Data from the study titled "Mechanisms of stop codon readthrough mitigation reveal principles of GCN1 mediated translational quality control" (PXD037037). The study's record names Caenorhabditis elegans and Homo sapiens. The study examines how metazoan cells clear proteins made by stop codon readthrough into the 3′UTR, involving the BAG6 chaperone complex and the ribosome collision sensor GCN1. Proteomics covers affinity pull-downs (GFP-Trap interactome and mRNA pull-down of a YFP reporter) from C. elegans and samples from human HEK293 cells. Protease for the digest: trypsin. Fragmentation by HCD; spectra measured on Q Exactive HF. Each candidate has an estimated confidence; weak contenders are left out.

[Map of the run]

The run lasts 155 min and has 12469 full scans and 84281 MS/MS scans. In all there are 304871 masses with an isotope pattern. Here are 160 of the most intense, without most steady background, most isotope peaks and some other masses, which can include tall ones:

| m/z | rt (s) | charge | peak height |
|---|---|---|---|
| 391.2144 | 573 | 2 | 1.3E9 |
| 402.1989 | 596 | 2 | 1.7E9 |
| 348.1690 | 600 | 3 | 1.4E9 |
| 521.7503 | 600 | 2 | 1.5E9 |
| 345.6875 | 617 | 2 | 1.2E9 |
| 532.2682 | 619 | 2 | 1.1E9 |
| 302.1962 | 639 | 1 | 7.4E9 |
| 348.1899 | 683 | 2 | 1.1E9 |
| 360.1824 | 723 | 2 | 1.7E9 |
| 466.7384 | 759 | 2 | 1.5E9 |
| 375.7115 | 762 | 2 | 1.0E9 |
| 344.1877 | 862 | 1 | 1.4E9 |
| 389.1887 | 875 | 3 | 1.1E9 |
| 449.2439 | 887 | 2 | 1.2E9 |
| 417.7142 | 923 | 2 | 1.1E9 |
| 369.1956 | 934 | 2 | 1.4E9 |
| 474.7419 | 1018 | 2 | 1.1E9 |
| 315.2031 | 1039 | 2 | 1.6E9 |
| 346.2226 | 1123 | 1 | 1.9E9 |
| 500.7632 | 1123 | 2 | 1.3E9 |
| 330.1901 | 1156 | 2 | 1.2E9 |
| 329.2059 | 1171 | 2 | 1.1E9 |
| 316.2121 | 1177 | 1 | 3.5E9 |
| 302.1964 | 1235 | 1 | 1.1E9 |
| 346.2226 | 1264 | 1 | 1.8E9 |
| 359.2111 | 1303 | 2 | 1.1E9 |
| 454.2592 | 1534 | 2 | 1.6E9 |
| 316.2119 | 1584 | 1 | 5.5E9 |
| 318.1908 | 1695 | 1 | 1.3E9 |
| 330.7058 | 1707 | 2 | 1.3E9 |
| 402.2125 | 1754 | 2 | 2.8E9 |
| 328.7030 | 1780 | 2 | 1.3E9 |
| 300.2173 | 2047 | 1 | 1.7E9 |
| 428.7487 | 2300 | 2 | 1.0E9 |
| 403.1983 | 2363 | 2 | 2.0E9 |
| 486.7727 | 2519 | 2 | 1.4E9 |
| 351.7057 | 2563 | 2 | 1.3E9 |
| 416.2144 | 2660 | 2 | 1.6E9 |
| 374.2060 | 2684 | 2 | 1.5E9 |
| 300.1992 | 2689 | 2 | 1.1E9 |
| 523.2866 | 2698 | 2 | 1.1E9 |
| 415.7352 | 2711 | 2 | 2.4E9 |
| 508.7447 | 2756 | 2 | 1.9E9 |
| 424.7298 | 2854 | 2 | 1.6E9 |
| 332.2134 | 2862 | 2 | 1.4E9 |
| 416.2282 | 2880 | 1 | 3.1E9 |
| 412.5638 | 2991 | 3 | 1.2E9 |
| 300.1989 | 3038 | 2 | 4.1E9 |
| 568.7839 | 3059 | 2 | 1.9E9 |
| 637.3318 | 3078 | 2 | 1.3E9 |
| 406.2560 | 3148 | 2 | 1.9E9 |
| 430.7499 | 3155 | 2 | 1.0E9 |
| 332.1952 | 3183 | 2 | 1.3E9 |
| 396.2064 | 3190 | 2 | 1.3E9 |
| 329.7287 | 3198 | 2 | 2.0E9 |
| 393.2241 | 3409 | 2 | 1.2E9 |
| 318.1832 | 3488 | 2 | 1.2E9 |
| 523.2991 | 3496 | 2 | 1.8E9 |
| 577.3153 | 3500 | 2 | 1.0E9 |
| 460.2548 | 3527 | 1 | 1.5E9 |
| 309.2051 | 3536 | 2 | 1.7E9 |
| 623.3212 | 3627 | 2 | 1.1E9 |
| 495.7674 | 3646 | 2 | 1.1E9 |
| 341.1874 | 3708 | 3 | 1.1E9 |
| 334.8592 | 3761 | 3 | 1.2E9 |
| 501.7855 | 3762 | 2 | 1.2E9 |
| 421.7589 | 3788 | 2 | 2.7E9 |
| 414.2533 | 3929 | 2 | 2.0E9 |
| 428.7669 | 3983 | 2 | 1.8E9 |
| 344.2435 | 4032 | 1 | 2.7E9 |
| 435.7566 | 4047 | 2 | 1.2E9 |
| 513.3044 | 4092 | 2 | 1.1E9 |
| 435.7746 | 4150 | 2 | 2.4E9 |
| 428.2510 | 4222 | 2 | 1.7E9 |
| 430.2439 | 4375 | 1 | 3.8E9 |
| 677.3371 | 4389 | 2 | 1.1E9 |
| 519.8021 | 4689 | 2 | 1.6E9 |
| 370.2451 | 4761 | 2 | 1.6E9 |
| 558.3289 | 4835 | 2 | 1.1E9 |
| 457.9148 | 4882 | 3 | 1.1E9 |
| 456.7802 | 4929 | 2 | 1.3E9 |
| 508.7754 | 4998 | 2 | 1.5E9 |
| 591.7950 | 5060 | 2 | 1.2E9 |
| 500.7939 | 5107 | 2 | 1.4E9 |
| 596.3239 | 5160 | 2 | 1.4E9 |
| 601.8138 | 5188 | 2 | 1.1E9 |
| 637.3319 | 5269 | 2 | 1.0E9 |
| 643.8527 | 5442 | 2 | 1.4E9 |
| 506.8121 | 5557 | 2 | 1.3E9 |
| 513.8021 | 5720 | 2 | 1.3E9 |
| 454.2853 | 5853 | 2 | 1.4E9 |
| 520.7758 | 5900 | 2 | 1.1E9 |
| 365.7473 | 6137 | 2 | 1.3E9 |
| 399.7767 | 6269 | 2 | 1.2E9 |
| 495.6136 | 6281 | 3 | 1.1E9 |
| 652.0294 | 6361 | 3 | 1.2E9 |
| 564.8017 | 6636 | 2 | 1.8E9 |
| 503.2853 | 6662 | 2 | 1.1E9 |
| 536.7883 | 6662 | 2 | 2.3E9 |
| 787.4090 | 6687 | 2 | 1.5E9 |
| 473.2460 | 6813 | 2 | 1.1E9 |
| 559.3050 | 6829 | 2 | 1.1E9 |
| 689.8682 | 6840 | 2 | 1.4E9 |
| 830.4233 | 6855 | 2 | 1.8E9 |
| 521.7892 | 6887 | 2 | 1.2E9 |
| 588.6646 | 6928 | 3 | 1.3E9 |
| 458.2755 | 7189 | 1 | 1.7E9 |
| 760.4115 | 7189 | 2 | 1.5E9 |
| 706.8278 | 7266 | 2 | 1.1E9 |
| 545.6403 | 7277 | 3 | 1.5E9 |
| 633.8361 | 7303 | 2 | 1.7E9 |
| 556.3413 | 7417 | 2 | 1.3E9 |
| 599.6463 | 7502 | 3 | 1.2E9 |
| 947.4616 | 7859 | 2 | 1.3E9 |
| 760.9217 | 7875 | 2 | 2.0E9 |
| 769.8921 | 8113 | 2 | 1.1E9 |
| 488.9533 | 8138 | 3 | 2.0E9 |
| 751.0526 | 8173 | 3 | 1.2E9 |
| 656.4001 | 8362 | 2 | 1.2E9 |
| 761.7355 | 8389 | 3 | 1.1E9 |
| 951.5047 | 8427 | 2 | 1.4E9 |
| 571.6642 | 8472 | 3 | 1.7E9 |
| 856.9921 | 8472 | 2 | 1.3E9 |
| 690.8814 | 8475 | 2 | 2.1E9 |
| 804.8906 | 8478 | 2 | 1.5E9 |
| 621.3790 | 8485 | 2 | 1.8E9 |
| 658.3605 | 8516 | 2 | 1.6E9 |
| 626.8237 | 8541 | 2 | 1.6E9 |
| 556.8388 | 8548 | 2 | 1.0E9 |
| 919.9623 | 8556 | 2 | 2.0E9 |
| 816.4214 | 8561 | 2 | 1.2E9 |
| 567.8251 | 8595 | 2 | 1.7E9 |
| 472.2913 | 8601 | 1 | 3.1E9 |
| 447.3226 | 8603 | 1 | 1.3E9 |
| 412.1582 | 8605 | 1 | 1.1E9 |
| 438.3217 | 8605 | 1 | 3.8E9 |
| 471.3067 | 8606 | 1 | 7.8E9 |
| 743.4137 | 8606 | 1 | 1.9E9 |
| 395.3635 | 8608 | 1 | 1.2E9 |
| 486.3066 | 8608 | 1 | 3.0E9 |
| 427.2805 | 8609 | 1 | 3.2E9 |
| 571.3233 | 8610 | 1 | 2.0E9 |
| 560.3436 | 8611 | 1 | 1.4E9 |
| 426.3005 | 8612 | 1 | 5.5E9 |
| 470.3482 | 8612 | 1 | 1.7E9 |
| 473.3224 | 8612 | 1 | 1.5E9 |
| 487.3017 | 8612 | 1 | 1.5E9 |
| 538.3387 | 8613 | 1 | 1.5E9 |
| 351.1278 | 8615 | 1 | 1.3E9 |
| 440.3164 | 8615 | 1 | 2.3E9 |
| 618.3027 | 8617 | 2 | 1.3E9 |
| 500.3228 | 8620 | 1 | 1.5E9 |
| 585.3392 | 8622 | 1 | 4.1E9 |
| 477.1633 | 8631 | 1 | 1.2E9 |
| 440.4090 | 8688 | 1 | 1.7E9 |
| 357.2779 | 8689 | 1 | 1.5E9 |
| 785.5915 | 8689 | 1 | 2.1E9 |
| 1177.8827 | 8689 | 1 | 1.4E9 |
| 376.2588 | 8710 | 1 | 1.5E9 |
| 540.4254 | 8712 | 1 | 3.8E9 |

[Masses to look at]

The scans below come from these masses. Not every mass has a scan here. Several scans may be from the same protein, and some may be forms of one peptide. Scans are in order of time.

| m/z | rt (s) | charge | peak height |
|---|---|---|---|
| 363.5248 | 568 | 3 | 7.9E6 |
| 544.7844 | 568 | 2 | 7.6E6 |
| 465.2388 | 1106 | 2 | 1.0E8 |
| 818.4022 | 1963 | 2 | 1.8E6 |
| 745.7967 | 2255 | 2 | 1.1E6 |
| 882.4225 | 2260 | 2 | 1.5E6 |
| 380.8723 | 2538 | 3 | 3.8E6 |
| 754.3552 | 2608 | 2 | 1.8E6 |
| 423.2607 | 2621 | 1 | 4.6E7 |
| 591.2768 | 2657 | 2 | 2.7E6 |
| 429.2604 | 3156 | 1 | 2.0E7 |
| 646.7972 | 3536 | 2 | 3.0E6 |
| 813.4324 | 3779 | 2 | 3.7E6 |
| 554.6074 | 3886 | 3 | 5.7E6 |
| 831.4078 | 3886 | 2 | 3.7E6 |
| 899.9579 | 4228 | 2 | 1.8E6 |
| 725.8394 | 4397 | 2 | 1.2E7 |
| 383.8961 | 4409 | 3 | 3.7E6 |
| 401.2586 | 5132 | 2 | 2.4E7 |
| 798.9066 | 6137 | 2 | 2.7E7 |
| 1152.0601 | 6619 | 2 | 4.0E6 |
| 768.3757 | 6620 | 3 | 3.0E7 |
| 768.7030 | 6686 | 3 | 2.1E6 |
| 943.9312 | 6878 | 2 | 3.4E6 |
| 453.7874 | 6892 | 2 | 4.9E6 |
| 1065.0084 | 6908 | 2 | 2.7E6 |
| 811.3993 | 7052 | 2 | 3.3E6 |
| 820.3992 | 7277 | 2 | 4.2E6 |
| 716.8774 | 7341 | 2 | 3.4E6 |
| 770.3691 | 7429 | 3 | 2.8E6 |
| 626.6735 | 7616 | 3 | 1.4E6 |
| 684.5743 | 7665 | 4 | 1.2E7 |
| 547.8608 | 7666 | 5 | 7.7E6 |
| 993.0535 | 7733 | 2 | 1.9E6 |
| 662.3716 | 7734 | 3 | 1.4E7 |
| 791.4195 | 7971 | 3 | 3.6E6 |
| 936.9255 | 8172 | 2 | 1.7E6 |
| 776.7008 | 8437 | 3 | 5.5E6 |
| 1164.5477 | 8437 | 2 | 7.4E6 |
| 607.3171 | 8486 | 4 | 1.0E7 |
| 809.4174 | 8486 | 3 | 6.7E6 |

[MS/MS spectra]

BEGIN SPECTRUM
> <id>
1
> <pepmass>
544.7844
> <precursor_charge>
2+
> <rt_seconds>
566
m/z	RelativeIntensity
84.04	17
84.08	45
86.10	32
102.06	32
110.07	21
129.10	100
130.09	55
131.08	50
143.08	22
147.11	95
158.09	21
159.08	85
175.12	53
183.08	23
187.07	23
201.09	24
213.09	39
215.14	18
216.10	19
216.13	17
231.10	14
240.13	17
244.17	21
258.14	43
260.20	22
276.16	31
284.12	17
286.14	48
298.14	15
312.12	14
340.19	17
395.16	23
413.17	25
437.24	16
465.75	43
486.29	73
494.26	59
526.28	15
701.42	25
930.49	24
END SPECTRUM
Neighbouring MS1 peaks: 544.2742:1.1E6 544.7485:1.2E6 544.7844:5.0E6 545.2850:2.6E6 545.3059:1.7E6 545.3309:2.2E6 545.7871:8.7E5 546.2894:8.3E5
Annotated peaks:
84.04 → immonium E-H2O
84.08 → immonium K-NH3
86.10 → immonium L/I
102.06 → immonium E
129.10 → y1-H2O
130.09 → y1-NH3
131.08 → a2
147.11 → y1
159.08 → b2
216.10 → b3
216.13 → int SK
258.14 → y2-H2O
276.16 → y2
340.19 → int PIE
437.24 → y8^2
465.75 → y9^2
486.29 → y4
494.26 → y10^2
701.42 → y6
930.49 → y9
Best candidate: TGGGDSKPIEK (99%)

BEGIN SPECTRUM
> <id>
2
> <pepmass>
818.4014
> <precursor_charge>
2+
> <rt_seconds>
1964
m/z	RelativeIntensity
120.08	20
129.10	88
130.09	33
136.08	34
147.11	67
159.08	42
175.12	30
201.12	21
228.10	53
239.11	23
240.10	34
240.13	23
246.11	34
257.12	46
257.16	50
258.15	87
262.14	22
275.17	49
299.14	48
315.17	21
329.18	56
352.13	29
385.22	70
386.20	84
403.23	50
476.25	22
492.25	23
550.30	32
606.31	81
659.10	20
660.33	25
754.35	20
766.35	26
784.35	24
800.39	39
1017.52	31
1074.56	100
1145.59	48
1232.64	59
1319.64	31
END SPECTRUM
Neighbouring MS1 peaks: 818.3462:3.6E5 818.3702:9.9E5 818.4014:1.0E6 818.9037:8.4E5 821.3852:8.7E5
Annotated peaks:
129.10 → y1-H2O
130.09 → y1-NH3
147.11 → y1
159.08 → b2
228.10 → b3-H2O
240.13 → int GLS-H2O
246.11 → b3
258.15 → int GLS
299.14 → b4-H2O
315.17 → int GGLS
385.22 → int EVR
660.33 → y14^2
1017.52 → y10
1074.56 → y11
1145.59 → y12
1232.64 → y13
1319.64 → y14
Best candidate: SASASSAGGGGLSDEVRK (90%)

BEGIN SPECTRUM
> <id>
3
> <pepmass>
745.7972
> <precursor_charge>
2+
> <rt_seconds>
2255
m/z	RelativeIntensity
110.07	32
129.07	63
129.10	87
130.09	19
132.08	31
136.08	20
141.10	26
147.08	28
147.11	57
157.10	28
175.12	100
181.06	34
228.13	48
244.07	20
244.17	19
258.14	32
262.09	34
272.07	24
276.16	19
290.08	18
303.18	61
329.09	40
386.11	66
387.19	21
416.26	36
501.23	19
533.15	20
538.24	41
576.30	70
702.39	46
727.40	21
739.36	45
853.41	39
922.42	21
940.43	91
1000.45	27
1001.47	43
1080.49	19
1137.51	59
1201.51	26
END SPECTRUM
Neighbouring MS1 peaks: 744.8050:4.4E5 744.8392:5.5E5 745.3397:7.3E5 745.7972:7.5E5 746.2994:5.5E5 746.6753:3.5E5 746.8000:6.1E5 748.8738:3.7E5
Annotated peaks:
136.08 → immonium Y
175.12 → y1
262.09 → a2
272.07 → b2-H2O
290.08 → b2
303.18 → y2
329.09 → b3-H2O
386.11 → b4-H2O
416.26 → y3
533.15 → b5-H2O
576.30 → y4
739.36 → y5
853.41 → y6
922.42 → y7-H2O
940.43 → y7
1080.49 → y9-CH4SO
1137.51 → y10-CH4SO
1201.51 → y10
Best candidate: EC[+57.0215]GGM[+15.9949]SNYC[+57.0215]IQR (99%)

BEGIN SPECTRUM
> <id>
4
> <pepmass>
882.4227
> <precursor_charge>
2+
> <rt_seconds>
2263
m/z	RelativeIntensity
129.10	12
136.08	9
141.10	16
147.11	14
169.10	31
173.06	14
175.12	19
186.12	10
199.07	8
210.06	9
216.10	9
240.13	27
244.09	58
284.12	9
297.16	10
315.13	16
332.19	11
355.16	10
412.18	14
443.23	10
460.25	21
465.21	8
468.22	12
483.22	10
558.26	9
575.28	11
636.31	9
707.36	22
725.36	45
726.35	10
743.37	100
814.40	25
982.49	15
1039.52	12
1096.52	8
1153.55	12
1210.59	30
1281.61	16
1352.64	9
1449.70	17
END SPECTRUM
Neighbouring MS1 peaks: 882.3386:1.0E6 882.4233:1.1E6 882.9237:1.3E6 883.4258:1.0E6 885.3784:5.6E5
Annotated peaks:
129.10 → y1-H2O
141.10 → int AP-CO
147.11 → y1
169.10 → int AP
173.06 → b2
216.10 → a3
240.13 → int AAP
244.09 → b3
284.12 → int PAD
297.16 → int GAAP
315.13 → b4
332.19 → y3
355.16 → int APAD
412.18 → b5
443.23 → y4-NH3
460.25 → y4
465.21 → b6-H2O
483.22 → b6
558.26 → y5-NH3
575.28 → y5
725.36 → y17^2
726.35 → y7-NH3
743.37 → y7
814.40 → y8
982.49 → y10
1039.52 → y11
1096.52 → y12
1153.55 → y13
1210.59 → y14
1281.61 → y15
1352.64 → y16
1449.70 → y17
Best candidate: DGAAPAAGGGGPAAPADQNAK (99%)

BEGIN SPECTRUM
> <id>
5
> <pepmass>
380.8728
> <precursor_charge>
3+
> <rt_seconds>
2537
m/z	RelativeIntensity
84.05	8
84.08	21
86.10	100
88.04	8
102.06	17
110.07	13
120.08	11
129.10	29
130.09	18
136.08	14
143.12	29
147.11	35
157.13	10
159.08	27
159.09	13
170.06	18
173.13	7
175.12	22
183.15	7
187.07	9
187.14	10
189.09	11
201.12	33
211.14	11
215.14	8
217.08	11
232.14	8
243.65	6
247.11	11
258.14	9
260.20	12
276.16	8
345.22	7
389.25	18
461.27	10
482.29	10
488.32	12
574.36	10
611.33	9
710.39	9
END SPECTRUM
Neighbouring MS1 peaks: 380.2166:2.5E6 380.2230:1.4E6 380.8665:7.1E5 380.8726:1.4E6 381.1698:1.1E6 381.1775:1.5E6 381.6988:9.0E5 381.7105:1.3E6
Annotated peaks:
84.05 → immonium E-H2O
86.10 → immonium L/I
102.06 → immonium E
110.07 → immonium H
175.12 → y1
187.14 → a2
215.14 → b2
232.14 → y2
345.22 → y3
482.29 → y4
611.33 → y5
710.39 → y6
Best candidate: ITSEVEHLGR (99%)

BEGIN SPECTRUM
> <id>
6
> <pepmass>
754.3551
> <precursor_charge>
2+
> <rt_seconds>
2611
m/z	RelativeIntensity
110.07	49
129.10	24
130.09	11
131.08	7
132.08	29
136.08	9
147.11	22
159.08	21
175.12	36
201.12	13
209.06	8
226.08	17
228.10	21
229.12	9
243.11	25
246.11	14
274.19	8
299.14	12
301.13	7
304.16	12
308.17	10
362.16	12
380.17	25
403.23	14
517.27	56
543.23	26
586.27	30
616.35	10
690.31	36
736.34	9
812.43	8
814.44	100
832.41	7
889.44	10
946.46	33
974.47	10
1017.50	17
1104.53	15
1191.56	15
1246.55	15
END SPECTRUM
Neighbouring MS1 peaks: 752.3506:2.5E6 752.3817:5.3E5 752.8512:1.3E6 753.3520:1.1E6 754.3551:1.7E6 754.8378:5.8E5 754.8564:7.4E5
Relative to scan 2, this peptide measures about 128.09 Da lighter. Recurring here: scan 2's b2 and b3. Moved by the same mass: that scan's y10 to 889.44 (y9 here), y11 to 946.46 (y10 here), y12 to 1017.50 (y11 here), y13 to 1104.53 (y12 here), y14 to 1191.56 (y13 here).
Annotated peaks:
131.08 → a2
159.08 → b2
175.12 → y1
228.10 → b3-H2O
243.11 → int AGGG
246.11 → b3
274.19 → y2
299.14 → b4-H2O
403.23 → y3
832.41 → y8
889.44 → y9
946.46 → y10
1017.50 → y11
1104.53 → y12
1191.56 → y13
Best candidate: SASASSAGGGGLSDEVR (99%)

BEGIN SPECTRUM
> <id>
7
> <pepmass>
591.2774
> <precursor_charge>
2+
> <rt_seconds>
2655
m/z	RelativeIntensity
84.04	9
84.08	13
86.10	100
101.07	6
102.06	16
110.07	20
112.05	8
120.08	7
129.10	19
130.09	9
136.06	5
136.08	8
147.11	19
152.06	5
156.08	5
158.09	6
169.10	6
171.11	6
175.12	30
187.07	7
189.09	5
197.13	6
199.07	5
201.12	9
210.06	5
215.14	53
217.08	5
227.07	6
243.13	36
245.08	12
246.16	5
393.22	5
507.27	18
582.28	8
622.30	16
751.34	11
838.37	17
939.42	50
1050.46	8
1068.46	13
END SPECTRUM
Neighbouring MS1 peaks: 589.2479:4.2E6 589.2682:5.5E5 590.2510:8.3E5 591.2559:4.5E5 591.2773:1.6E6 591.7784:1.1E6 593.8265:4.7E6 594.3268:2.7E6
Annotated peaks:
84.04 → immonium E-H2O
86.10 → immonium L/I
102.06 → immonium E
120.08 → immonium F
158.09 → y1-NH3
175.12 → y1
189.09 → int TS
199.07 → int SE-H2O
215.14 → a2
217.08 → int SE
227.07 → int ED-H2O
243.13 → b2
245.08 → int ED
246.16 → y2
393.22 → y3
507.27 → y4
622.30 → y5
751.34 → y6
838.37 → y7
939.42 → y8
1050.46 → y9-H2O
1068.46 → y9
Best candidate: IETSEDNFAR (99%)

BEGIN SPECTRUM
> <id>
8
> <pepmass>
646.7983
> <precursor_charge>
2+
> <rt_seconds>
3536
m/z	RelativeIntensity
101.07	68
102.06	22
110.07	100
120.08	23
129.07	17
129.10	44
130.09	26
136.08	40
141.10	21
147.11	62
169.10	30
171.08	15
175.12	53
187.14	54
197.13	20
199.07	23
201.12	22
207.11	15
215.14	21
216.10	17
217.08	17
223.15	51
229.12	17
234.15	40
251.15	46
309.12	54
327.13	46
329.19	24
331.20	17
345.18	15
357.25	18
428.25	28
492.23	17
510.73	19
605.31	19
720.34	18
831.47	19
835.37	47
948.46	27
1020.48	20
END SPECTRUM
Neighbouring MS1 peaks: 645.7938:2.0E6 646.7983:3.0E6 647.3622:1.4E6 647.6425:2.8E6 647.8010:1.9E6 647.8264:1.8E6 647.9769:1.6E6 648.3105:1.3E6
Annotated peaks:
101.07 → immonium Q
102.06 → a1
129.10 → y1-H2O
130.09 → y1-NH3
147.11 → y1
199.07 → b2-H2O
217.08 → b2
234.15 → y2
327.13 → b3-H2O
345.18 → y3-H2O
492.23 → y4
605.31 → y5
720.34 → y6
835.37 → y7
948.46 → y8
Best candidate: ESQLDDLEESK (99%)

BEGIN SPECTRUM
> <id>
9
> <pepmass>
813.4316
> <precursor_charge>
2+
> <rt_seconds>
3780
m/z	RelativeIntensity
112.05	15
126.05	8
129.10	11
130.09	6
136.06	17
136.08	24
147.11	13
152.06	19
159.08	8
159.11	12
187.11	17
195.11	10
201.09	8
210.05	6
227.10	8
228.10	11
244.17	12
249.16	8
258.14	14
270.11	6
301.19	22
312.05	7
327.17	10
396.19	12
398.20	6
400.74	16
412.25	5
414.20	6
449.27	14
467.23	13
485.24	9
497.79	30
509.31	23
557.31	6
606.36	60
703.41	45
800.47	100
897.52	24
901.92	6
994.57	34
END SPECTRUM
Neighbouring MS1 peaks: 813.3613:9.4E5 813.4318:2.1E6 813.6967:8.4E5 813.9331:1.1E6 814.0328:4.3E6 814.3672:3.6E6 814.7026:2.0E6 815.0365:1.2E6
Annotated peaks:
129.10 → y1-H2O
130.09 → y1-NH3
147.11 → y1
159.08 → int AS
159.11 → a2
187.11 → b2
195.11 → int PP
201.09 → int AE
227.10 → int EP
244.17 → y2
258.14 → b3
327.17 → b4-H2O
400.74 → y8^2
412.25 → y4
414.20 → b5-H2O
449.27 → y9^2
485.24 → b6-H2O
497.79 → y10^2
509.31 → y5
557.31 → int PPPPPA
606.36 → y6
703.41 → y7
800.47 → y8
897.52 → y9
994.57 → y10
Best candidate: SVASSAEPPPPPPPAPK (99%)

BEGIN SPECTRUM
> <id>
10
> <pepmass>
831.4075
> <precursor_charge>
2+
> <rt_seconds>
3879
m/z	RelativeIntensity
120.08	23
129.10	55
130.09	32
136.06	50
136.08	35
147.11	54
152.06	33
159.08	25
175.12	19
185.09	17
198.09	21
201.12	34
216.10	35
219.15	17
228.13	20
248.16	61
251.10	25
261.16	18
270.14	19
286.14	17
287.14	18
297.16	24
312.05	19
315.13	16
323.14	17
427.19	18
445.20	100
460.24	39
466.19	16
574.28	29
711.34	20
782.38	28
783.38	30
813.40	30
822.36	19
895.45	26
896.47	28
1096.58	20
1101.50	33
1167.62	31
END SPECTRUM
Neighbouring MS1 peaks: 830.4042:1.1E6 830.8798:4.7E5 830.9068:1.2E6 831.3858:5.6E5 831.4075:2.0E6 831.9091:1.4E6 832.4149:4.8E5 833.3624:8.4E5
Annotated peaks:
120.08 → immonium F
129.10 → y1-H2O
130.09 → y1-NH3
147.11 → y1
198.09 → b3-H2O
216.10 → b3
261.16 → y2
297.16 → b4-H2O
315.13 → int AQD
1101.50 → y9
Best candidate: GASVFVAQDNHFQNK (90%)

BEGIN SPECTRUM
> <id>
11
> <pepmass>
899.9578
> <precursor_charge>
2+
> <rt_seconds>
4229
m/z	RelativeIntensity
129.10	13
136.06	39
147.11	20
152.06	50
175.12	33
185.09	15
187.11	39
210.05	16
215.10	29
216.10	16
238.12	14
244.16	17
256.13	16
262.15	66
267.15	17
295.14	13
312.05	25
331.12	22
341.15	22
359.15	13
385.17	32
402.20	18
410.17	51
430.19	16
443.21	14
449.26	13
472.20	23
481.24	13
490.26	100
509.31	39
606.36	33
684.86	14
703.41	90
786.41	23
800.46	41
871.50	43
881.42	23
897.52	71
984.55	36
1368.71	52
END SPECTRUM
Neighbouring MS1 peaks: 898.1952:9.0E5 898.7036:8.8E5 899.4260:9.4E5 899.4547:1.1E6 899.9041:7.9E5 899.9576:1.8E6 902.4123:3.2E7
Annotated peaks:
129.10 → y1-H2O
147.11 → y1
185.09 → int PS
187.11 → a2
215.10 → b2
216.10 → int SGA
238.12 → int APS-H2O
244.16 → y2
256.13 → int APS
341.15 → b4-H2O
359.15 → b4
385.17 → int PSAE
402.20 → a5
430.19 → b5
449.26 → y9^2
472.20 → int PSAES
509.31 → y5
606.36 → y6
684.86 → y14^2
703.41 → y7
800.46 → y8
897.52 → y9
984.55 → y10
1368.71 → y14
Best candidate: DVSGAPSAESPPPPPPAPK selected as M+1 (99%)

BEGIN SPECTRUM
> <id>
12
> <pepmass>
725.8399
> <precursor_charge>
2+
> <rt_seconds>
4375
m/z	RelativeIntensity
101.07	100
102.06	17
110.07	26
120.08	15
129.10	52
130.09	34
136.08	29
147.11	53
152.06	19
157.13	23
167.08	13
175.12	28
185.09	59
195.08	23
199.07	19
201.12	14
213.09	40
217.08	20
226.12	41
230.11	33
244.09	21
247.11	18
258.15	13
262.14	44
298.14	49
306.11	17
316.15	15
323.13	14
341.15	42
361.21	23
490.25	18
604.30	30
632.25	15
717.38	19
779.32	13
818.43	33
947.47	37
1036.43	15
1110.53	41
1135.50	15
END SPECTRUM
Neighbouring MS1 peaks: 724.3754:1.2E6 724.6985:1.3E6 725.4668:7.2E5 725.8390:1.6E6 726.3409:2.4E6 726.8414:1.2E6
Annotated peaks:
101.07 → immonium Q
102.06 → immonium E
129.10 → y1-H2O
130.09 → y1-NH3
136.08 → immonium Y
147.11 → y1
185.09 → a2
195.08 → b2-H2O
213.09 → b2
226.12 → int PQ
244.09 → int NE
262.14 → y2
323.13 → b3-H2O
341.15 → b3
361.21 → y3
490.25 → y4
604.30 → y5
717.38 → y6
818.43 → y7
947.47 → y8
1110.53 → y9
Best candidate: DPQYETLNEVDK (99%)

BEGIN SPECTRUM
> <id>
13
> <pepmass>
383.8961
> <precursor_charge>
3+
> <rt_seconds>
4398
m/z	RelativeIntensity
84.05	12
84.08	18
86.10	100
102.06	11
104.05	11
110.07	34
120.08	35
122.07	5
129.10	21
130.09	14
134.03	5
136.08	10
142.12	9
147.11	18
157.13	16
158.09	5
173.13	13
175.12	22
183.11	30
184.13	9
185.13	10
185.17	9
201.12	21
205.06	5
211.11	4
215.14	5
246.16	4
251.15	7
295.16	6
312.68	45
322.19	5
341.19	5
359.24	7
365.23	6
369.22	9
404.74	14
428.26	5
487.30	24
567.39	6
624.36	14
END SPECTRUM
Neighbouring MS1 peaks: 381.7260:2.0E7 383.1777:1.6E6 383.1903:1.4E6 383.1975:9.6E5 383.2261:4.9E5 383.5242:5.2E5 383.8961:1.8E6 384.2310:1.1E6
Annotated peaks:
84.05 → immonium E-H2O
86.10 → immonium L/I
102.06 → a1
110.07 → immonium H
157.13 → int IA-CO
158.09 → y1-NH3
175.12 → y1
185.13 → int IA
201.12 → a2
211.11 → b2-H2O
246.16 → y2
251.15 → int LH
312.68 → y5^2
322.19 → int ALH
359.24 → y3
369.22 → y6^2
404.74 → y7^2
487.30 → y4
624.36 → y5
Best candidate: EVIALHQLAR (99%)

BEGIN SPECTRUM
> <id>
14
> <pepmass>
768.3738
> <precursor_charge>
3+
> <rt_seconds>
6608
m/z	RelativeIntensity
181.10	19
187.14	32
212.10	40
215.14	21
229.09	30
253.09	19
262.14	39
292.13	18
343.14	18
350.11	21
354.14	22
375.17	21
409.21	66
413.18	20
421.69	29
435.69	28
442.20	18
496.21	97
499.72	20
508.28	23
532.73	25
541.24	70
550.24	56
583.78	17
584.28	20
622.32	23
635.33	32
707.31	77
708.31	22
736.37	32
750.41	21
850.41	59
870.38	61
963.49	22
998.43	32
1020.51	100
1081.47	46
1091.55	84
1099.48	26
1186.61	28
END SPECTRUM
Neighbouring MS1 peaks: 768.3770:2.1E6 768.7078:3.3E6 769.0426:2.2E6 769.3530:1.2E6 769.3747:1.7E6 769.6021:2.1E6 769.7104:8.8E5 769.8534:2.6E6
Annotated peaks:
187.14 → int TL-CO
212.10 → int PN
215.14 → int TL
229.09 → int NN
253.09 → int HD
262.14 → y2
292.13 → int YQ
343.14 → int NNN
354.14 → int THD
375.17 → int PNY
409.21 → y3
435.69 → b8^2
442.20 → int NNNV
496.21 → b5
499.72 → b9^2
508.28 → y4
541.24 → b10-H2O^2
550.24 → b10^2
622.32 → y5
707.31 → b7
736.37 → y6
850.41 → y7
870.38 → b8
963.49 → y8
998.43 → b9
1020.51 → y9
1081.47 → b10-H2O
1091.55 → y10
1099.48 → b10
Best candidate: AATHDPNYQTLAGLNNNVFDK (99%)

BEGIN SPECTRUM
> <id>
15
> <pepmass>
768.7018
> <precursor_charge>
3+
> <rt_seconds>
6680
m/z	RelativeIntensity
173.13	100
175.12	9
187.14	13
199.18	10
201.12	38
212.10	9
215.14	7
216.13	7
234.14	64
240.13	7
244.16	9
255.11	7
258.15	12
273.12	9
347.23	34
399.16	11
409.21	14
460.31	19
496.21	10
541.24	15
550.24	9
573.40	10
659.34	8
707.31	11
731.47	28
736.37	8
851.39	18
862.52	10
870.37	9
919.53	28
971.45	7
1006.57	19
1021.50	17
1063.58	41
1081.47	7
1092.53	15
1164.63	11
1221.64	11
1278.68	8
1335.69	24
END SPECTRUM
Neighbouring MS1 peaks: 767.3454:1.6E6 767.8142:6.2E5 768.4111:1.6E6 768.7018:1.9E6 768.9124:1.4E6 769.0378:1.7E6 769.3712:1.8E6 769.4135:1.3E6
Relative to scan 14, the neutral mass is about 0.98 Da heavier. The peaks in common include that scan's b5, b7, b8, b10^2, y3 and y6. Moved by the same mass: that scan's y7 to 851.39, y9 to 1021.50, y10 to 1092.53.
Annotated peaks:
216.13 → a3
409.21 → y3
496.21 → b5
541.24 → b10-H2O^2
550.24 → b10^2
707.31 → b7
736.37 → y6
851.39 → y7
870.37 → b8
1021.50 → y9
1081.47 → b10-H2O
1092.53 → y10
Best candidate: AATHDPNYQTLAGLN[+0.9840]NNVFDK (70%); AATHDPNYQTLAGLNN[+0.9840]NVFDK (10%); AATHDPNYQTLAGLNNN[+0.9840]VFDK (5%)
Too few site-determining ions to place the modification firmly.

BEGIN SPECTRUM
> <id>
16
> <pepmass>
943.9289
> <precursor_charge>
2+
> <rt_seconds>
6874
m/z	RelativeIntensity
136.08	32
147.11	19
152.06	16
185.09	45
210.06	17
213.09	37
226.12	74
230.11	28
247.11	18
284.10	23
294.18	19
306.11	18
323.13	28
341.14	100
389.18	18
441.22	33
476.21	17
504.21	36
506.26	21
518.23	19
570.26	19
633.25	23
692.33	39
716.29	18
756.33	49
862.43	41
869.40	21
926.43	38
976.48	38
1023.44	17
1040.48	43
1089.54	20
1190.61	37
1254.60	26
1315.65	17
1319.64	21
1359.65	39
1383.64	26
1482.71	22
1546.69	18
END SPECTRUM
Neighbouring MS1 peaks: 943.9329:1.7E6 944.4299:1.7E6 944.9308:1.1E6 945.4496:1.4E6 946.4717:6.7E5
Annotated peaks:
136.08 → immonium Y
147.11 → y1
185.09 → a2
213.09 → b2
226.12 → int PQ
294.18 → y2
323.13 → b3-H2O
341.14 → b3
389.18 → int PQY
441.22 → y3
476.21 → a4
504.21 → b4
506.26 → y4-CH4SO
518.23 → int PQYE
570.26 → y4
633.25 → b5
692.33 → y12^2
716.29 → b6-H2O
756.33 → y6
862.43 → y8-CH4SO
869.40 → y7
926.43 → y8
1023.44 → y9-NH3
1040.48 → y9
1190.61 → y11-CH4SO
1254.60 → y11
1319.64 → y12-CH4SO
1383.64 → y12
1482.71 → y13-CH4SO
1546.69 → y13
Best candidate: DPQYETLNGLGEEM[+15.9949]FK (99%)

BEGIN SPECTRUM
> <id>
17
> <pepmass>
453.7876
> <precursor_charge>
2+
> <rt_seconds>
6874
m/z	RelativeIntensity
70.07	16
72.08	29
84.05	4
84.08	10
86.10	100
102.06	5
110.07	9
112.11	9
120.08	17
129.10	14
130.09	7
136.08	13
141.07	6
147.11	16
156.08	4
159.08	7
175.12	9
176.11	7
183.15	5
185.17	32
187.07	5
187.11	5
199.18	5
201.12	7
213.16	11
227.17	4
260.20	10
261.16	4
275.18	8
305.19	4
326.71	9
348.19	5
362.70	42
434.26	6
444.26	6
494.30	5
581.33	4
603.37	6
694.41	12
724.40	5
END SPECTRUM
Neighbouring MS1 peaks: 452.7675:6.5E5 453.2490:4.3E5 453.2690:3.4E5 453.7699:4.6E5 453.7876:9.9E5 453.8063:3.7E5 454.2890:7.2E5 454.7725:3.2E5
Annotated peaks:
72.08 → immonium V
84.08 → immonium K-NH3
86.10 → immonium L/I
120.08 → immonium F
129.10 → y1-H2O
130.09 → y1-NH3
147.11 → y1
185.17 → a2
201.12 → int SL
213.16 → b2
260.20 → y2
261.16 → int LF
348.19 → int LFS
434.26 → y4
581.33 → y5
694.41 → y6
Best candidate: IVLFSSLK (85%)

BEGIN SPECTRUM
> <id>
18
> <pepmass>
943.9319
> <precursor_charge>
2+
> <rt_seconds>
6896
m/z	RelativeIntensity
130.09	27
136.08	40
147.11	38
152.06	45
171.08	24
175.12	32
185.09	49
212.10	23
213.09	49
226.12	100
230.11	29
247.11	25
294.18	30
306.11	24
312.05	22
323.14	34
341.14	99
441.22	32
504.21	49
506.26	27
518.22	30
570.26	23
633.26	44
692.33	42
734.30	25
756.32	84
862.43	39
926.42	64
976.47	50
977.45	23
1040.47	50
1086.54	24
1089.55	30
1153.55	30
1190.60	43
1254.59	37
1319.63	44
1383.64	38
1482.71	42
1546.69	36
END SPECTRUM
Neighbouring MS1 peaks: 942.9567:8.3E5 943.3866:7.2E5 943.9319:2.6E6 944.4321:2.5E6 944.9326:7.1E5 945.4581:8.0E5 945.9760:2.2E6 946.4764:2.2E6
Same precursor as scan 16 and at about the same time. Shared peaks include that scan's y4, y6, y8, y9, y11, y12, y12^2 and y13.
Annotated peaks:
130.09 → y1-NH3
136.08 → immonium Y
147.11 → y1
185.09 → a2
213.09 → b2
226.12 → int PQ
294.18 → y2
323.14 → b3-H2O
341.14 → b3
441.22 → y3
504.21 → b4
518.22 → int PQYE
570.26 → y4
633.26 → b5
692.33 → y12^2
734.30 → b6
756.32 → y6
862.43 → y8-CH4SO
926.42 → y8
976.47 → y9-CH4SO
1040.47 → y9
1153.55 → y10
1190.60 → y11-CH4SO
1254.59 → y11
1383.64 → y12
1482.71 → y13-CH4SO
1546.69 → y13
Best candidate: DPQYETLNGLGEEM[+15.9949]FK (99%)

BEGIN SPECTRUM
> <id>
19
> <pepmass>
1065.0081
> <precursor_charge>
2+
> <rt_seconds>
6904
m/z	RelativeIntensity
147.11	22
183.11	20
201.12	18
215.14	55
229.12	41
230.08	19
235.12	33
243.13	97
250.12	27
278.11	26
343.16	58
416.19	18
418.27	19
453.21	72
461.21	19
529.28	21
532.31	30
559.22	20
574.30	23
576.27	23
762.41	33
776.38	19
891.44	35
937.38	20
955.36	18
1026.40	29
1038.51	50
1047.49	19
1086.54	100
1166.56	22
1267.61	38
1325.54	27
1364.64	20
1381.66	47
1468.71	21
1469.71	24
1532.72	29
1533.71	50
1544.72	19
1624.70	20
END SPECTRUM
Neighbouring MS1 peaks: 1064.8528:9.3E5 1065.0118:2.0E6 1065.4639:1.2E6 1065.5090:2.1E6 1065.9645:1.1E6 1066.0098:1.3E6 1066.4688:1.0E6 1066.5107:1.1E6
Annotated peaks:
147.11 → y1
215.14 → a2
243.13 → b2
343.16 → int LDN
418.27 → y4
532.31 → y5
762.41 → y7
891.44 → y8
1038.51 → y9
1166.56 → y10
1267.61 → y11
1364.64 → y12-NH3
1381.66 → y12
1544.72 → y13
Best candidate: LELDNYNTQFETENSALK (99%)

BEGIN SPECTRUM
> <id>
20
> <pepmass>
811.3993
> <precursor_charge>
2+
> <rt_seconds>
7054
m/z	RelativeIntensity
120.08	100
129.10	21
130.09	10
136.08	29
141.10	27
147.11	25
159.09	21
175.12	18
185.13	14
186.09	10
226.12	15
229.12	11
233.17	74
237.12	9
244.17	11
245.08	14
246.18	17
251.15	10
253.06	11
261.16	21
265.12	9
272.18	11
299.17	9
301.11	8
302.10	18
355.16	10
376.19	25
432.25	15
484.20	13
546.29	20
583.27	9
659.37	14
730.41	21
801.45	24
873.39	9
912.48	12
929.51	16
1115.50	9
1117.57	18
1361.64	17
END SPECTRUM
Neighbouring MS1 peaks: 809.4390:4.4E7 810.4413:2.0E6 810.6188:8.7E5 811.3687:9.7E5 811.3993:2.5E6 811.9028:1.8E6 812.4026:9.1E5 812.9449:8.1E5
Annotated peaks:
120.08 → immonium F
129.10 → y1-H2O
130.09 → y1-NH3
147.11 → y1
185.13 → int AL
229.12 → int LD
233.17 → a2
245.08 → int DE
246.18 → y2
261.16 → b2
299.17 → int ALN
301.11 → int NGE
302.10 → int DEG
376.19 → b3
432.25 → y4
546.29 → y5
659.37 → y6
730.41 → y7
801.45 → y8
912.48 → y9-NH3
929.51 → y9
1117.57 → y11
1361.64 → y13
Best candidate: FLDEGMQAALNGEVK (99%)

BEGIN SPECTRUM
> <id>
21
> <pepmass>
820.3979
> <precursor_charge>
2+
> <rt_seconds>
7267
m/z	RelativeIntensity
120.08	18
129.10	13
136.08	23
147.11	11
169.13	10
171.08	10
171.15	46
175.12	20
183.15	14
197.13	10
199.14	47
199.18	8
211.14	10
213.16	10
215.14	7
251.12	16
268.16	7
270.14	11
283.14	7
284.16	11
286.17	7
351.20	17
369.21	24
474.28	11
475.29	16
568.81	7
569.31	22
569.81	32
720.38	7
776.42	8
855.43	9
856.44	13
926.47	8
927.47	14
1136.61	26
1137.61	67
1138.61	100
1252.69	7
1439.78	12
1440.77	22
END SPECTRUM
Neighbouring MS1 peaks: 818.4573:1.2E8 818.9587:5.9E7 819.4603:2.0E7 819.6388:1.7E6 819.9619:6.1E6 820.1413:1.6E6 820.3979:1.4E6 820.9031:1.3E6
Annotated peaks:
120.08 → immonium F
129.10 → y1-H2O
147.11 → y1
251.12 → a2
776.42 → y7
Best candidate: MFEDLEVSEATLQK (60%)

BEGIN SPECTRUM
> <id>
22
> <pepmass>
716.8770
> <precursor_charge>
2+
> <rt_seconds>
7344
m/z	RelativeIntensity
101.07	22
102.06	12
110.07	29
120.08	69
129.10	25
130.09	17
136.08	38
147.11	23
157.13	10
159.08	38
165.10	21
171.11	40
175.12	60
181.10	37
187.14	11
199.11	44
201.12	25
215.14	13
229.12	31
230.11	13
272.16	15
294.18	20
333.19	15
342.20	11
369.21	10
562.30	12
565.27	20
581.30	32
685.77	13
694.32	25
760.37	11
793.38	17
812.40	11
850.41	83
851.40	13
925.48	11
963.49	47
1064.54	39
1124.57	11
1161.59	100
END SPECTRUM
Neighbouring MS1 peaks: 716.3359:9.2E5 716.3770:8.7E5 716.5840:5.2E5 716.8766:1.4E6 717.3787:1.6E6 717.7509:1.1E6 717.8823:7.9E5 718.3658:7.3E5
Annotated peaks:
101.07 → immonium Q
102.06 → immonium E
120.08 → immonium F
159.08 → b2
171.11 → int LG
175.12 → y1
181.10 → int PT-H2O
187.14 → int TL-CO
199.11 → int PT
201.12 → int VE-CO
215.14 → int TL
229.12 → int VE
272.16 → b3
369.21 → b4
565.27 → y4
581.30 → y10^2
694.32 → y5
793.38 → y6
850.41 → y7
963.49 → y8
1064.54 → y9
1161.59 → y10
Best candidate: SAIPTLGVEFQDR (99%)

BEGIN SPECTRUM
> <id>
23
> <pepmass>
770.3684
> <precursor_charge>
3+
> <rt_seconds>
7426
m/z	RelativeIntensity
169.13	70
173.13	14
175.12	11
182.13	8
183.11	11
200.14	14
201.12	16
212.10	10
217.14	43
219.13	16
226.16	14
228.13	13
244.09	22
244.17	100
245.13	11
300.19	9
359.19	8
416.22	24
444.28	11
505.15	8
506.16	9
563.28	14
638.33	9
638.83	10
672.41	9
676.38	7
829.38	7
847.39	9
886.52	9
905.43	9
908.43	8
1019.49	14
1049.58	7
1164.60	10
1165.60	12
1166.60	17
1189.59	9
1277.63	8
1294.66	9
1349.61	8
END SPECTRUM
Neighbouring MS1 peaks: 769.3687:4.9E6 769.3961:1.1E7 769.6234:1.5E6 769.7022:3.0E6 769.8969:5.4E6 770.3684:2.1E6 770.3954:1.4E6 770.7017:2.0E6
Annotated peaks:
359.19 → y3
416.22 → y4
563.28 → y5
676.38 → y6
829.38 → b7-H2O
847.39 → b7
905.43 → y8
1019.49 → y9
1189.59 → y11
1349.61 → y12
Best candidate: KDPNYQTLC[+57.0215]GLNNDLFGPDK (80%); KDPNYQTLC[+57.0215]GLNNDLFGDPK (10%)
The peaks leave doubt about the order of one residue pair.

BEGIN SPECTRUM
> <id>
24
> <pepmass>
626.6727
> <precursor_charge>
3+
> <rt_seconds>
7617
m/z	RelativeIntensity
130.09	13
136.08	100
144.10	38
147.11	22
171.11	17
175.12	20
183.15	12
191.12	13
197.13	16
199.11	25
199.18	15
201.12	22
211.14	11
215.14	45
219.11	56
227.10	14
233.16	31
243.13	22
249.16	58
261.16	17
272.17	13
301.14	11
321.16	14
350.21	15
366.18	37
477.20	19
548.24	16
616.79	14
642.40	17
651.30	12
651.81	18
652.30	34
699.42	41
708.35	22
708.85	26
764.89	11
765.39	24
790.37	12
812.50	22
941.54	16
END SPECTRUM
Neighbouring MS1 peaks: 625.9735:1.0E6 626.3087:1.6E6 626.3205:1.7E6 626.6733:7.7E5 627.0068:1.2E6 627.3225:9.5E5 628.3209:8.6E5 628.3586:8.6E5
Annotated peaks:
130.09 → y1-NH3
136.08 → immonium Y
147.11 → y1
249.16 → a2
350.21 → y6^2
477.20 → int PTYD
548.24 → int PTYDA
642.40 → y5
699.42 → y6
812.50 → y7
941.54 → y8
Best candidate: YLPTYDALEIGPEIRK (90%)

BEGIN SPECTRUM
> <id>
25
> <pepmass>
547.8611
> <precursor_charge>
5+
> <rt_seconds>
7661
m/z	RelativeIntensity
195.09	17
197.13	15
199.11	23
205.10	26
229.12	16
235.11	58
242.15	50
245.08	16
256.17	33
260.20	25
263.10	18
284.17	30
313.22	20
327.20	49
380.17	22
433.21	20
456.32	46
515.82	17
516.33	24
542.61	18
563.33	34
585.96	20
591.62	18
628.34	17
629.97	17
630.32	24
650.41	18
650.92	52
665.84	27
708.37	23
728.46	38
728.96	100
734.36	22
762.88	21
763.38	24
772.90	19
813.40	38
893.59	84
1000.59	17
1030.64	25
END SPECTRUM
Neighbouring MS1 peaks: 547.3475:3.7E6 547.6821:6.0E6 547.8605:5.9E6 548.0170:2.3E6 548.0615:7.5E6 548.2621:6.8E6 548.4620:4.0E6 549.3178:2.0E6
Annotated peaks:
205.10 → b2
256.17 → int ALA
284.17 → y2
433.21 → b4
542.61 → y14^3
591.62 → y15^3
629.97 → y16^3
630.32 → y10^2
665.84 → y11^2
734.36 → y12^2
762.88 → y13^2
763.38 → y13^2 13C
813.40 → y14^2
Best candidate: FGLDENTADFTGHALALYRDDEHK (90%)
Probably co-isolated: ALGVVAVHPVLQPVIK, 3+, precursor 547.35. Ions: b3 242.15, y2 260.20, y4 456.32, y8 893.59, y9 1030.64

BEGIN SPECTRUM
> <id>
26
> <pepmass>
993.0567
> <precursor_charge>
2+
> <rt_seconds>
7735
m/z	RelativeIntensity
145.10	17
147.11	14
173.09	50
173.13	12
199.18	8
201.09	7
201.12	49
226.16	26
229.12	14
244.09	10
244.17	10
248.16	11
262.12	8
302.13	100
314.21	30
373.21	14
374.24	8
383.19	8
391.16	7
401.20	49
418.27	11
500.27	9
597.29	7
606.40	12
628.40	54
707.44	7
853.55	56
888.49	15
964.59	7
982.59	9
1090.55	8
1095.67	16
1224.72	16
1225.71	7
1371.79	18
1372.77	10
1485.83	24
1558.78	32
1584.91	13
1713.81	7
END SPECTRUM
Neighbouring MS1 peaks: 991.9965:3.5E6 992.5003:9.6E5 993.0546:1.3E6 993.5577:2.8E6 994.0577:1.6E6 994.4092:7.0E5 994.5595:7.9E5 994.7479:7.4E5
Annotated peaks:
145.10 → a2
147.11 → y1
173.09 → b2
201.09 → int AE
201.12 → int EV-CO
226.16 → int PK
229.12 → int EV
248.16 → y2
262.12 → int NF
302.13 → b3
373.21 → a4
383.19 → b4-H2O
391.16 → int NFE
401.20 → b4
418.27 → y4
500.27 → b5
597.29 → b6-NH3
628.40 → y6
853.55 → y8
964.59 → y9-H2O
982.59 → y9
1095.67 → y10
1224.72 → y11
1371.79 → y12
1485.83 → y13
1584.91 → y14
Best candidate: TAEVVNFELEPKPIGLTK (99%)

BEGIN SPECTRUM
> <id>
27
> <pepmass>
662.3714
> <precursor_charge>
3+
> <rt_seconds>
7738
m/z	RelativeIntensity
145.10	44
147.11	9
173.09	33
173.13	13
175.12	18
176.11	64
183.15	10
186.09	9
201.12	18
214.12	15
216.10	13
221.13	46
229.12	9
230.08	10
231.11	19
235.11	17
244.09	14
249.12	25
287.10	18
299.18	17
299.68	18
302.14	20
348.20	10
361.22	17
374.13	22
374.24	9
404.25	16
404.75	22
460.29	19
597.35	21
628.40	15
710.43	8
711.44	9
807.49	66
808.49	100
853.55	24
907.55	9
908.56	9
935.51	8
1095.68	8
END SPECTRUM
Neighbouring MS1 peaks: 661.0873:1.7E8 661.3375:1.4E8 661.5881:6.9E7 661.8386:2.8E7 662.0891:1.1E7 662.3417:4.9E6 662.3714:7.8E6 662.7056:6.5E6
The same neutral mass as scan 26, at another charge and at about the same time. Shared peaks include scan 26's b2, b3, y1, y6, y8 and y10.
Annotated peaks:
145.10 → a2
147.11 → y1
173.09 → b2
201.12 → y4-NH3^2
302.14 → b3
628.40 → y6
853.55 → y8
1095.68 → y10
Best candidate: TAEVVNFELEPKPIGLTK (90%)
Probably co-isolated: FTVNLHTNTADFSGNDVPLHVSVR, 4+, precursor 660.84. Ions: y1 175.12, b2 249.12, y3 361.22, y4 460.29, y5 597.35, y6 710.43, y7 807.49

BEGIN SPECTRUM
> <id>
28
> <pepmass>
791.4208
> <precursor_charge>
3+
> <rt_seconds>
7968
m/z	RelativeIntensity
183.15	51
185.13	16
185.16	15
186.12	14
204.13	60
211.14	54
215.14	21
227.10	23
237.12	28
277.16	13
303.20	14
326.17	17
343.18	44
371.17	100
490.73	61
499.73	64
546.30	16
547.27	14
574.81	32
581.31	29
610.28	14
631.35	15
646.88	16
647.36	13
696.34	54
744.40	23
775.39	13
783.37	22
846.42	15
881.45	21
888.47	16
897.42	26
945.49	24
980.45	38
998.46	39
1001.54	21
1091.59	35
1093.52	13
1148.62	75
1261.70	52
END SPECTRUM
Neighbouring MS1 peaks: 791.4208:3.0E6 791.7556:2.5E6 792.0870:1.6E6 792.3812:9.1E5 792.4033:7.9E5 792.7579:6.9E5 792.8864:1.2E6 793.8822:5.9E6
Annotated peaks:
490.73 → b8-H2O^2
499.73 → b8^2
546.30 → y9^2
547.27 → b9-H2O^2
574.81 → y10^2
631.35 → y11^2
881.45 → y7
980.45 → b8-H2O
998.46 → b8
1091.59 → y9
1093.52 → b9-H2O
1148.62 → y10
1261.70 → y11
Best candidate: EHLAMMERILGPIPQHMIQK (85%)

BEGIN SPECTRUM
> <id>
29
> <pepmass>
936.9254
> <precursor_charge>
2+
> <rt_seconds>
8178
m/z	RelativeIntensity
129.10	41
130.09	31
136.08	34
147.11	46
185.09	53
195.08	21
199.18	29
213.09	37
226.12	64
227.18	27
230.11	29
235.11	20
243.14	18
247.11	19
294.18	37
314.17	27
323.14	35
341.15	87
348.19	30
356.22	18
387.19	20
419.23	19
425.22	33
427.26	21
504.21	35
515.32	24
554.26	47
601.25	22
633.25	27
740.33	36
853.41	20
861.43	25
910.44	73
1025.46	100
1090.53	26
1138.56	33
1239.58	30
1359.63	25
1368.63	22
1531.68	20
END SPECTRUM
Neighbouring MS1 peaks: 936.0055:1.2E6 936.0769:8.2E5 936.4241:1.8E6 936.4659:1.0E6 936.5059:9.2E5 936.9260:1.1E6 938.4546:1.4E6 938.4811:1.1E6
Annotated peaks:
129.10 → y1-H2O
130.09 → y1-NH3
136.08 → immonium Y
147.11 → y1
185.09 → a2
195.08 → b2-H2O
213.09 → b2
226.12 → int PQ
294.18 → y2
323.14 → b3-H2O
341.15 → b3
387.19 → int TLN[+0.9840]G
425.22 → y3
504.21 → b4
554.26 → y4
633.25 → b5
740.33 → y6
853.41 → y7
910.44 → y8
1025.46 → y9
1138.56 → y10
1239.58 → y11
1368.63 → y12
1531.68 → y13
Best candidate: DPQYETLN[+0.9840]GLGEEMFK selected as M+1 (90%)

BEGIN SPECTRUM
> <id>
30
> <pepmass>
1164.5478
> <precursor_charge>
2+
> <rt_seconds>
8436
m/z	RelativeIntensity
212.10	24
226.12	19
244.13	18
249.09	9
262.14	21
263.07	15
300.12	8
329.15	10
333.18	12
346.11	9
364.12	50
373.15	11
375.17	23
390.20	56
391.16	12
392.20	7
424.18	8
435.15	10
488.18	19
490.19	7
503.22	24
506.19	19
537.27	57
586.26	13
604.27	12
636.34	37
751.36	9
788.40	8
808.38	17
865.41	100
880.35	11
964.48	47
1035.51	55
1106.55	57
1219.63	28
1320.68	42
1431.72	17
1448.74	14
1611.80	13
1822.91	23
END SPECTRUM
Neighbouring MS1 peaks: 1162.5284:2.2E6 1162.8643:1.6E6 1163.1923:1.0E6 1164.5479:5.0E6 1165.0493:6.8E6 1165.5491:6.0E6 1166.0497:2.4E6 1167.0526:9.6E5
Annotated peaks:
212.10 → int PN
226.12 → b3-H2O
244.13 → b3
249.09 → int TM[+15.9949]
262.14 → y2
263.07 → int M[+15.9949]D
329.15 → int VGGD
333.18 → y3
346.11 → int TM[+15.9949]D-H2O
364.12 → int TM[+15.9949]D
373.15 → b4-H2O
375.17 → int PNY
390.20 → y4
435.15 → int ATM[+15.9949]D
488.18 → b5-H2O
503.22 → int PNYQ
506.19 → b5
537.27 → y5
604.27 → int PNYQT
636.34 → y6
751.36 → y7
808.38 → y8
865.41 → y9
880.35 → b8
964.48 → y10
1035.51 → y11
1106.55 → y12
1219.63 → y13
1320.68 → y14
1431.72 → y15-NH3
1448.74 → y15
1611.80 → y16
1822.91 → y18
Best candidate: AATM[+15.9949]DPNYQTLAAVGGDVFGADK (99%)

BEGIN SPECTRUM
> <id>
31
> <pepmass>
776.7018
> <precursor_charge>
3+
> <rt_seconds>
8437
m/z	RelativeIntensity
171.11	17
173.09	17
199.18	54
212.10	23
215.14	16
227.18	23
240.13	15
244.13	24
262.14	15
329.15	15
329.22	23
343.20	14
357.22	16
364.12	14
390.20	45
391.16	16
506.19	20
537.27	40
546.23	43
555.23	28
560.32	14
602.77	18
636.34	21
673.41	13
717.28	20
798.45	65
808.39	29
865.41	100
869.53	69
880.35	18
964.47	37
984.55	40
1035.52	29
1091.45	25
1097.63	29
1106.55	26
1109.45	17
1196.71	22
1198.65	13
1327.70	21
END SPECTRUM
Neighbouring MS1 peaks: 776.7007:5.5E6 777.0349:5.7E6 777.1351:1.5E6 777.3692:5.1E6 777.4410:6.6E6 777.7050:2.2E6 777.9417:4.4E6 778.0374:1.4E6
Same neutral mass as scan 30, in a different charge state and at about the same time. Recurring here: that scan's y2, y4, y6, y8, y9, y10, y11 and y12.
Annotated peaks:
171.11 → int AV
173.09 → int AT
212.10 → int PN
215.14 → int TL
244.13 → b3
262.14 → y2
329.15 → int VGGD
343.20 → int QTL
357.22 → int TLAA
364.12 → int TM[+15.9949]D
390.20 → y4
506.19 → b5
636.34 → y6
717.28 → b7
808.39 → y8
865.41 → y9
880.35 → b8
964.47 → y10
1035.52 → y11
1091.45 → b10-H2O
1106.55 → y12
1109.45 → b10
Best candidate: AATM[+15.9949]DPNYQTLAAVGGDVFGADK (99%)

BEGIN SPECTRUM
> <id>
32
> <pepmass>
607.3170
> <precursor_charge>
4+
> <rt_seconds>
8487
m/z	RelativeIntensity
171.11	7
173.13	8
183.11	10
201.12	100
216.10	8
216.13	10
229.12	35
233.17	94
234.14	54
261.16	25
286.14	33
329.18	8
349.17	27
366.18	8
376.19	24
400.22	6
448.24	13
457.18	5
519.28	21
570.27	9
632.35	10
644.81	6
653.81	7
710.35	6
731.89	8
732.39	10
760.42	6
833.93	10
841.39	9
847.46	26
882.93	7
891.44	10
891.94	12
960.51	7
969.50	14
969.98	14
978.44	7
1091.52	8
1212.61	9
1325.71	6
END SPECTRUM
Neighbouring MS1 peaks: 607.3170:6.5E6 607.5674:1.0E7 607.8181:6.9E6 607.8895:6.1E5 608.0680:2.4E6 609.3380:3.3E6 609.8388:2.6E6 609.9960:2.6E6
Annotated peaks:
171.11 → int LG
173.13 → int IS-CO
183.11 → int IS-H2O
201.12 → int IS
216.10 → int SQ
216.13 → y2-H2O
229.12 → int LD
233.17 → a2
234.14 → y2
261.16 → b2
286.14 → int DLG
329.18 → int ISQ
349.17 → y3
366.18 → int HID
376.19 → b3
400.22 → int SQLA
448.24 → y4
457.18 → int DGFH
519.28 → y5
632.35 → y6
731.89 → y13^2
732.39 → y13^2 13C
760.42 → y7
847.46 → y8
882.93 → y16-NH3^2
891.44 → y16^2
891.94 → y16^2 13C
969.50 → y18^2
1212.61 → y11
1325.71 → y12
Best candidate: FLDLGVDGFHIDHISQLAVDSK (99%)

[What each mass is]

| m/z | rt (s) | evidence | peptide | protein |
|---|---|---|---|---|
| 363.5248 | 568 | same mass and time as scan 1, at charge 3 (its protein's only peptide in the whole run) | TGGGDSKPIEK | ant-1.3 (rests on one peptide) |
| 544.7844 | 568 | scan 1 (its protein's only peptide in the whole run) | TGGGDSKPIEK | ant-1.3 (rests on one peptide) |
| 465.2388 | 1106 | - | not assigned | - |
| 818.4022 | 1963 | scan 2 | SASASSAGGGGLSDEVRK | glrx-5 |
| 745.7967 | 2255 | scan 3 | EC[+57.0215]GGM[+15.9949]SNYC[+57.0215]IQR | Activin_recp domain-containing protein (Q7YZG3) |
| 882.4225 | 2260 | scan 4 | DGAAPAAGGGGPAAPADQNAK | Collagen triple helix repeat protein (G5EBJ0) |
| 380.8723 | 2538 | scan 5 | ITSEVEHLGR | acdh-11 |
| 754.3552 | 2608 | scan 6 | SASASSAGGGGLSDEVR | glrx-5 |
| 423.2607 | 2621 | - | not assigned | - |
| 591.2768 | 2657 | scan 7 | IETSEDNFAR | spd-5 |
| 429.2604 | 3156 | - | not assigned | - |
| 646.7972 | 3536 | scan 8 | ESQLDDLEESK | spd-5 |
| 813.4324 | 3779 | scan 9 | SVASSAEPPPPPPPAPK | Uncharacterized protein (O01553) |
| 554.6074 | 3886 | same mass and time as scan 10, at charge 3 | GASVFVAQDNHFQNK | AB hydrolase-1 domain-containing protein (Q9N4E2) |
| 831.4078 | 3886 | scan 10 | GASVFVAQDNHFQNK | AB hydrolase-1 domain-containing protein (Q9N4E2) |
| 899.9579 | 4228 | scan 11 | DVSGAPSAESPPPPPPAPK selected as M+1 | a variant or close relative of Uncharacterized protein (O01553) |
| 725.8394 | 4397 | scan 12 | DPQYETLNEVDK | Uncharacterized protein (O01553) |
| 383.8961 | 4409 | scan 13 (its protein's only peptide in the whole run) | EVIALHQLAR | DUF19 domain-containing protein (Q20770) (rests on one peptide) |
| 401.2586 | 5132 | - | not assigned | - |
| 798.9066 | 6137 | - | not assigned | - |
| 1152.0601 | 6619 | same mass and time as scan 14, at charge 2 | AATHDPNYQTLAGLNNNVFDK | Collagen triple helix repeat protein (G5EBJ0) |
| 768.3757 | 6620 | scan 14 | AATHDPNYQTLAGLNNNVFDK | Collagen triple helix repeat protein (G5EBJ0) |
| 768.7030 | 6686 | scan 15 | AATHDPNYQTLAGLN[+0.9840]NNVFDK (site uncertain) | Collagen triple helix repeat protein (G5EBJ0) |
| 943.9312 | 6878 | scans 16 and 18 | DPQYETLNGLGEEM[+15.9949]FK | Uncharacterized protein (O01553) |
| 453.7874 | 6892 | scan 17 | IVLFSSLK | atgp-1 |
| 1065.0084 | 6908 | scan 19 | LELDNYNTQFETENSALK | atgp-1 |
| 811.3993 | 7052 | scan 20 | FLDEGMQAALNGEVK | miga-1 |
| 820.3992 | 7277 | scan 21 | MFEDLEVSEATLQK (uncertain) | spd-5, if the peptide is right |
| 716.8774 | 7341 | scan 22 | SAIPTLGVEFQDR | spd-5 |
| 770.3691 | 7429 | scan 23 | KDPNYQTLC[+57.0215]GLNNDLFGPDK (uncertain) | a variant or close relative of Uncharacterized protein (O01553), if the peptide is right |
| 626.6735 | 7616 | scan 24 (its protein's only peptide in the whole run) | YLPTYDALEIGPEIRK | Secreted protein (Q19441) (rests on one peptide) |
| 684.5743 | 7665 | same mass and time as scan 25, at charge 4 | FGLDENTADFTGHALALYRDDEHK | gdi-1 |
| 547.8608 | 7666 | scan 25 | FGLDENTADFTGHALALYRDDEHK | gdi-1 |
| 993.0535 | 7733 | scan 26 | TAEVVNFELEPKPIGLTK | atgp-1 |
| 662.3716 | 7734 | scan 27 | TAEVVNFELEPKPIGLTK | atgp-1 |
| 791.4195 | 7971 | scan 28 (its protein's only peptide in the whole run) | EHLAMMERILGPIPQHMIQK | CLK4 (rests on one peptide) |
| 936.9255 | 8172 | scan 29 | DPQYETLN[+0.9840]GLGEEMFK selected as M+1 | Uncharacterized protein (O01553) |
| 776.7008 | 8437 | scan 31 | AATM[+15.9949]DPNYQTLAAVGGDVFGADK | Collagen triple helix repeat protein (G5EBJ0) |
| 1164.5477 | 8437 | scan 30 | AATM[+15.9949]DPNYQTLAAVGGDVFGADK | Collagen triple helix repeat protein (G5EBJ0) |
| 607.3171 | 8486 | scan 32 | FLDLGVDGFHIDHISQLAVDSK | atgp-1 |
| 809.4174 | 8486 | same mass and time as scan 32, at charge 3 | FLDLGVDGFHIDHISQLAVDSK | atgp-1 |

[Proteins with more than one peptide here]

- Scans 2 and 6: 2 peptides of Glutaredoxin-related protein 5, mitochondrial (glrx-5, Q9XTU9). These scans cover residues 19-36 of its 142 residues.
- Scans 4, 14, 15, 30 and 31: 3 peptides of Collagen triple helix repeat protein (CELE_F42H11.1, G5EBJ0). These scans cover residues 176-217 and 332-354 of its 357 residues.
- Scans 7, 8 and 22: 3 peptides of Spindle-defective protein 5 (spd-5, P91349). These scans cover residues 139-148, 424-434 and 1164-1176 of its 1198 residues. Scan 21 may belong here too.
- Scans 9, 11, 12, 16, 18 and 29: 4 peptides of Uncharacterized protein (CELE_F47B3.4, O01553) or of its close relatives. Scan 23 may belong here too.
- Scans 17, 19, 26, 27 and 32: 4 peptides of alpha-glucosidase (atgp-1, Q9XVU3). These scans cover residues 29-46, 269-290, 324-331 and 477-494 of its 613 residues.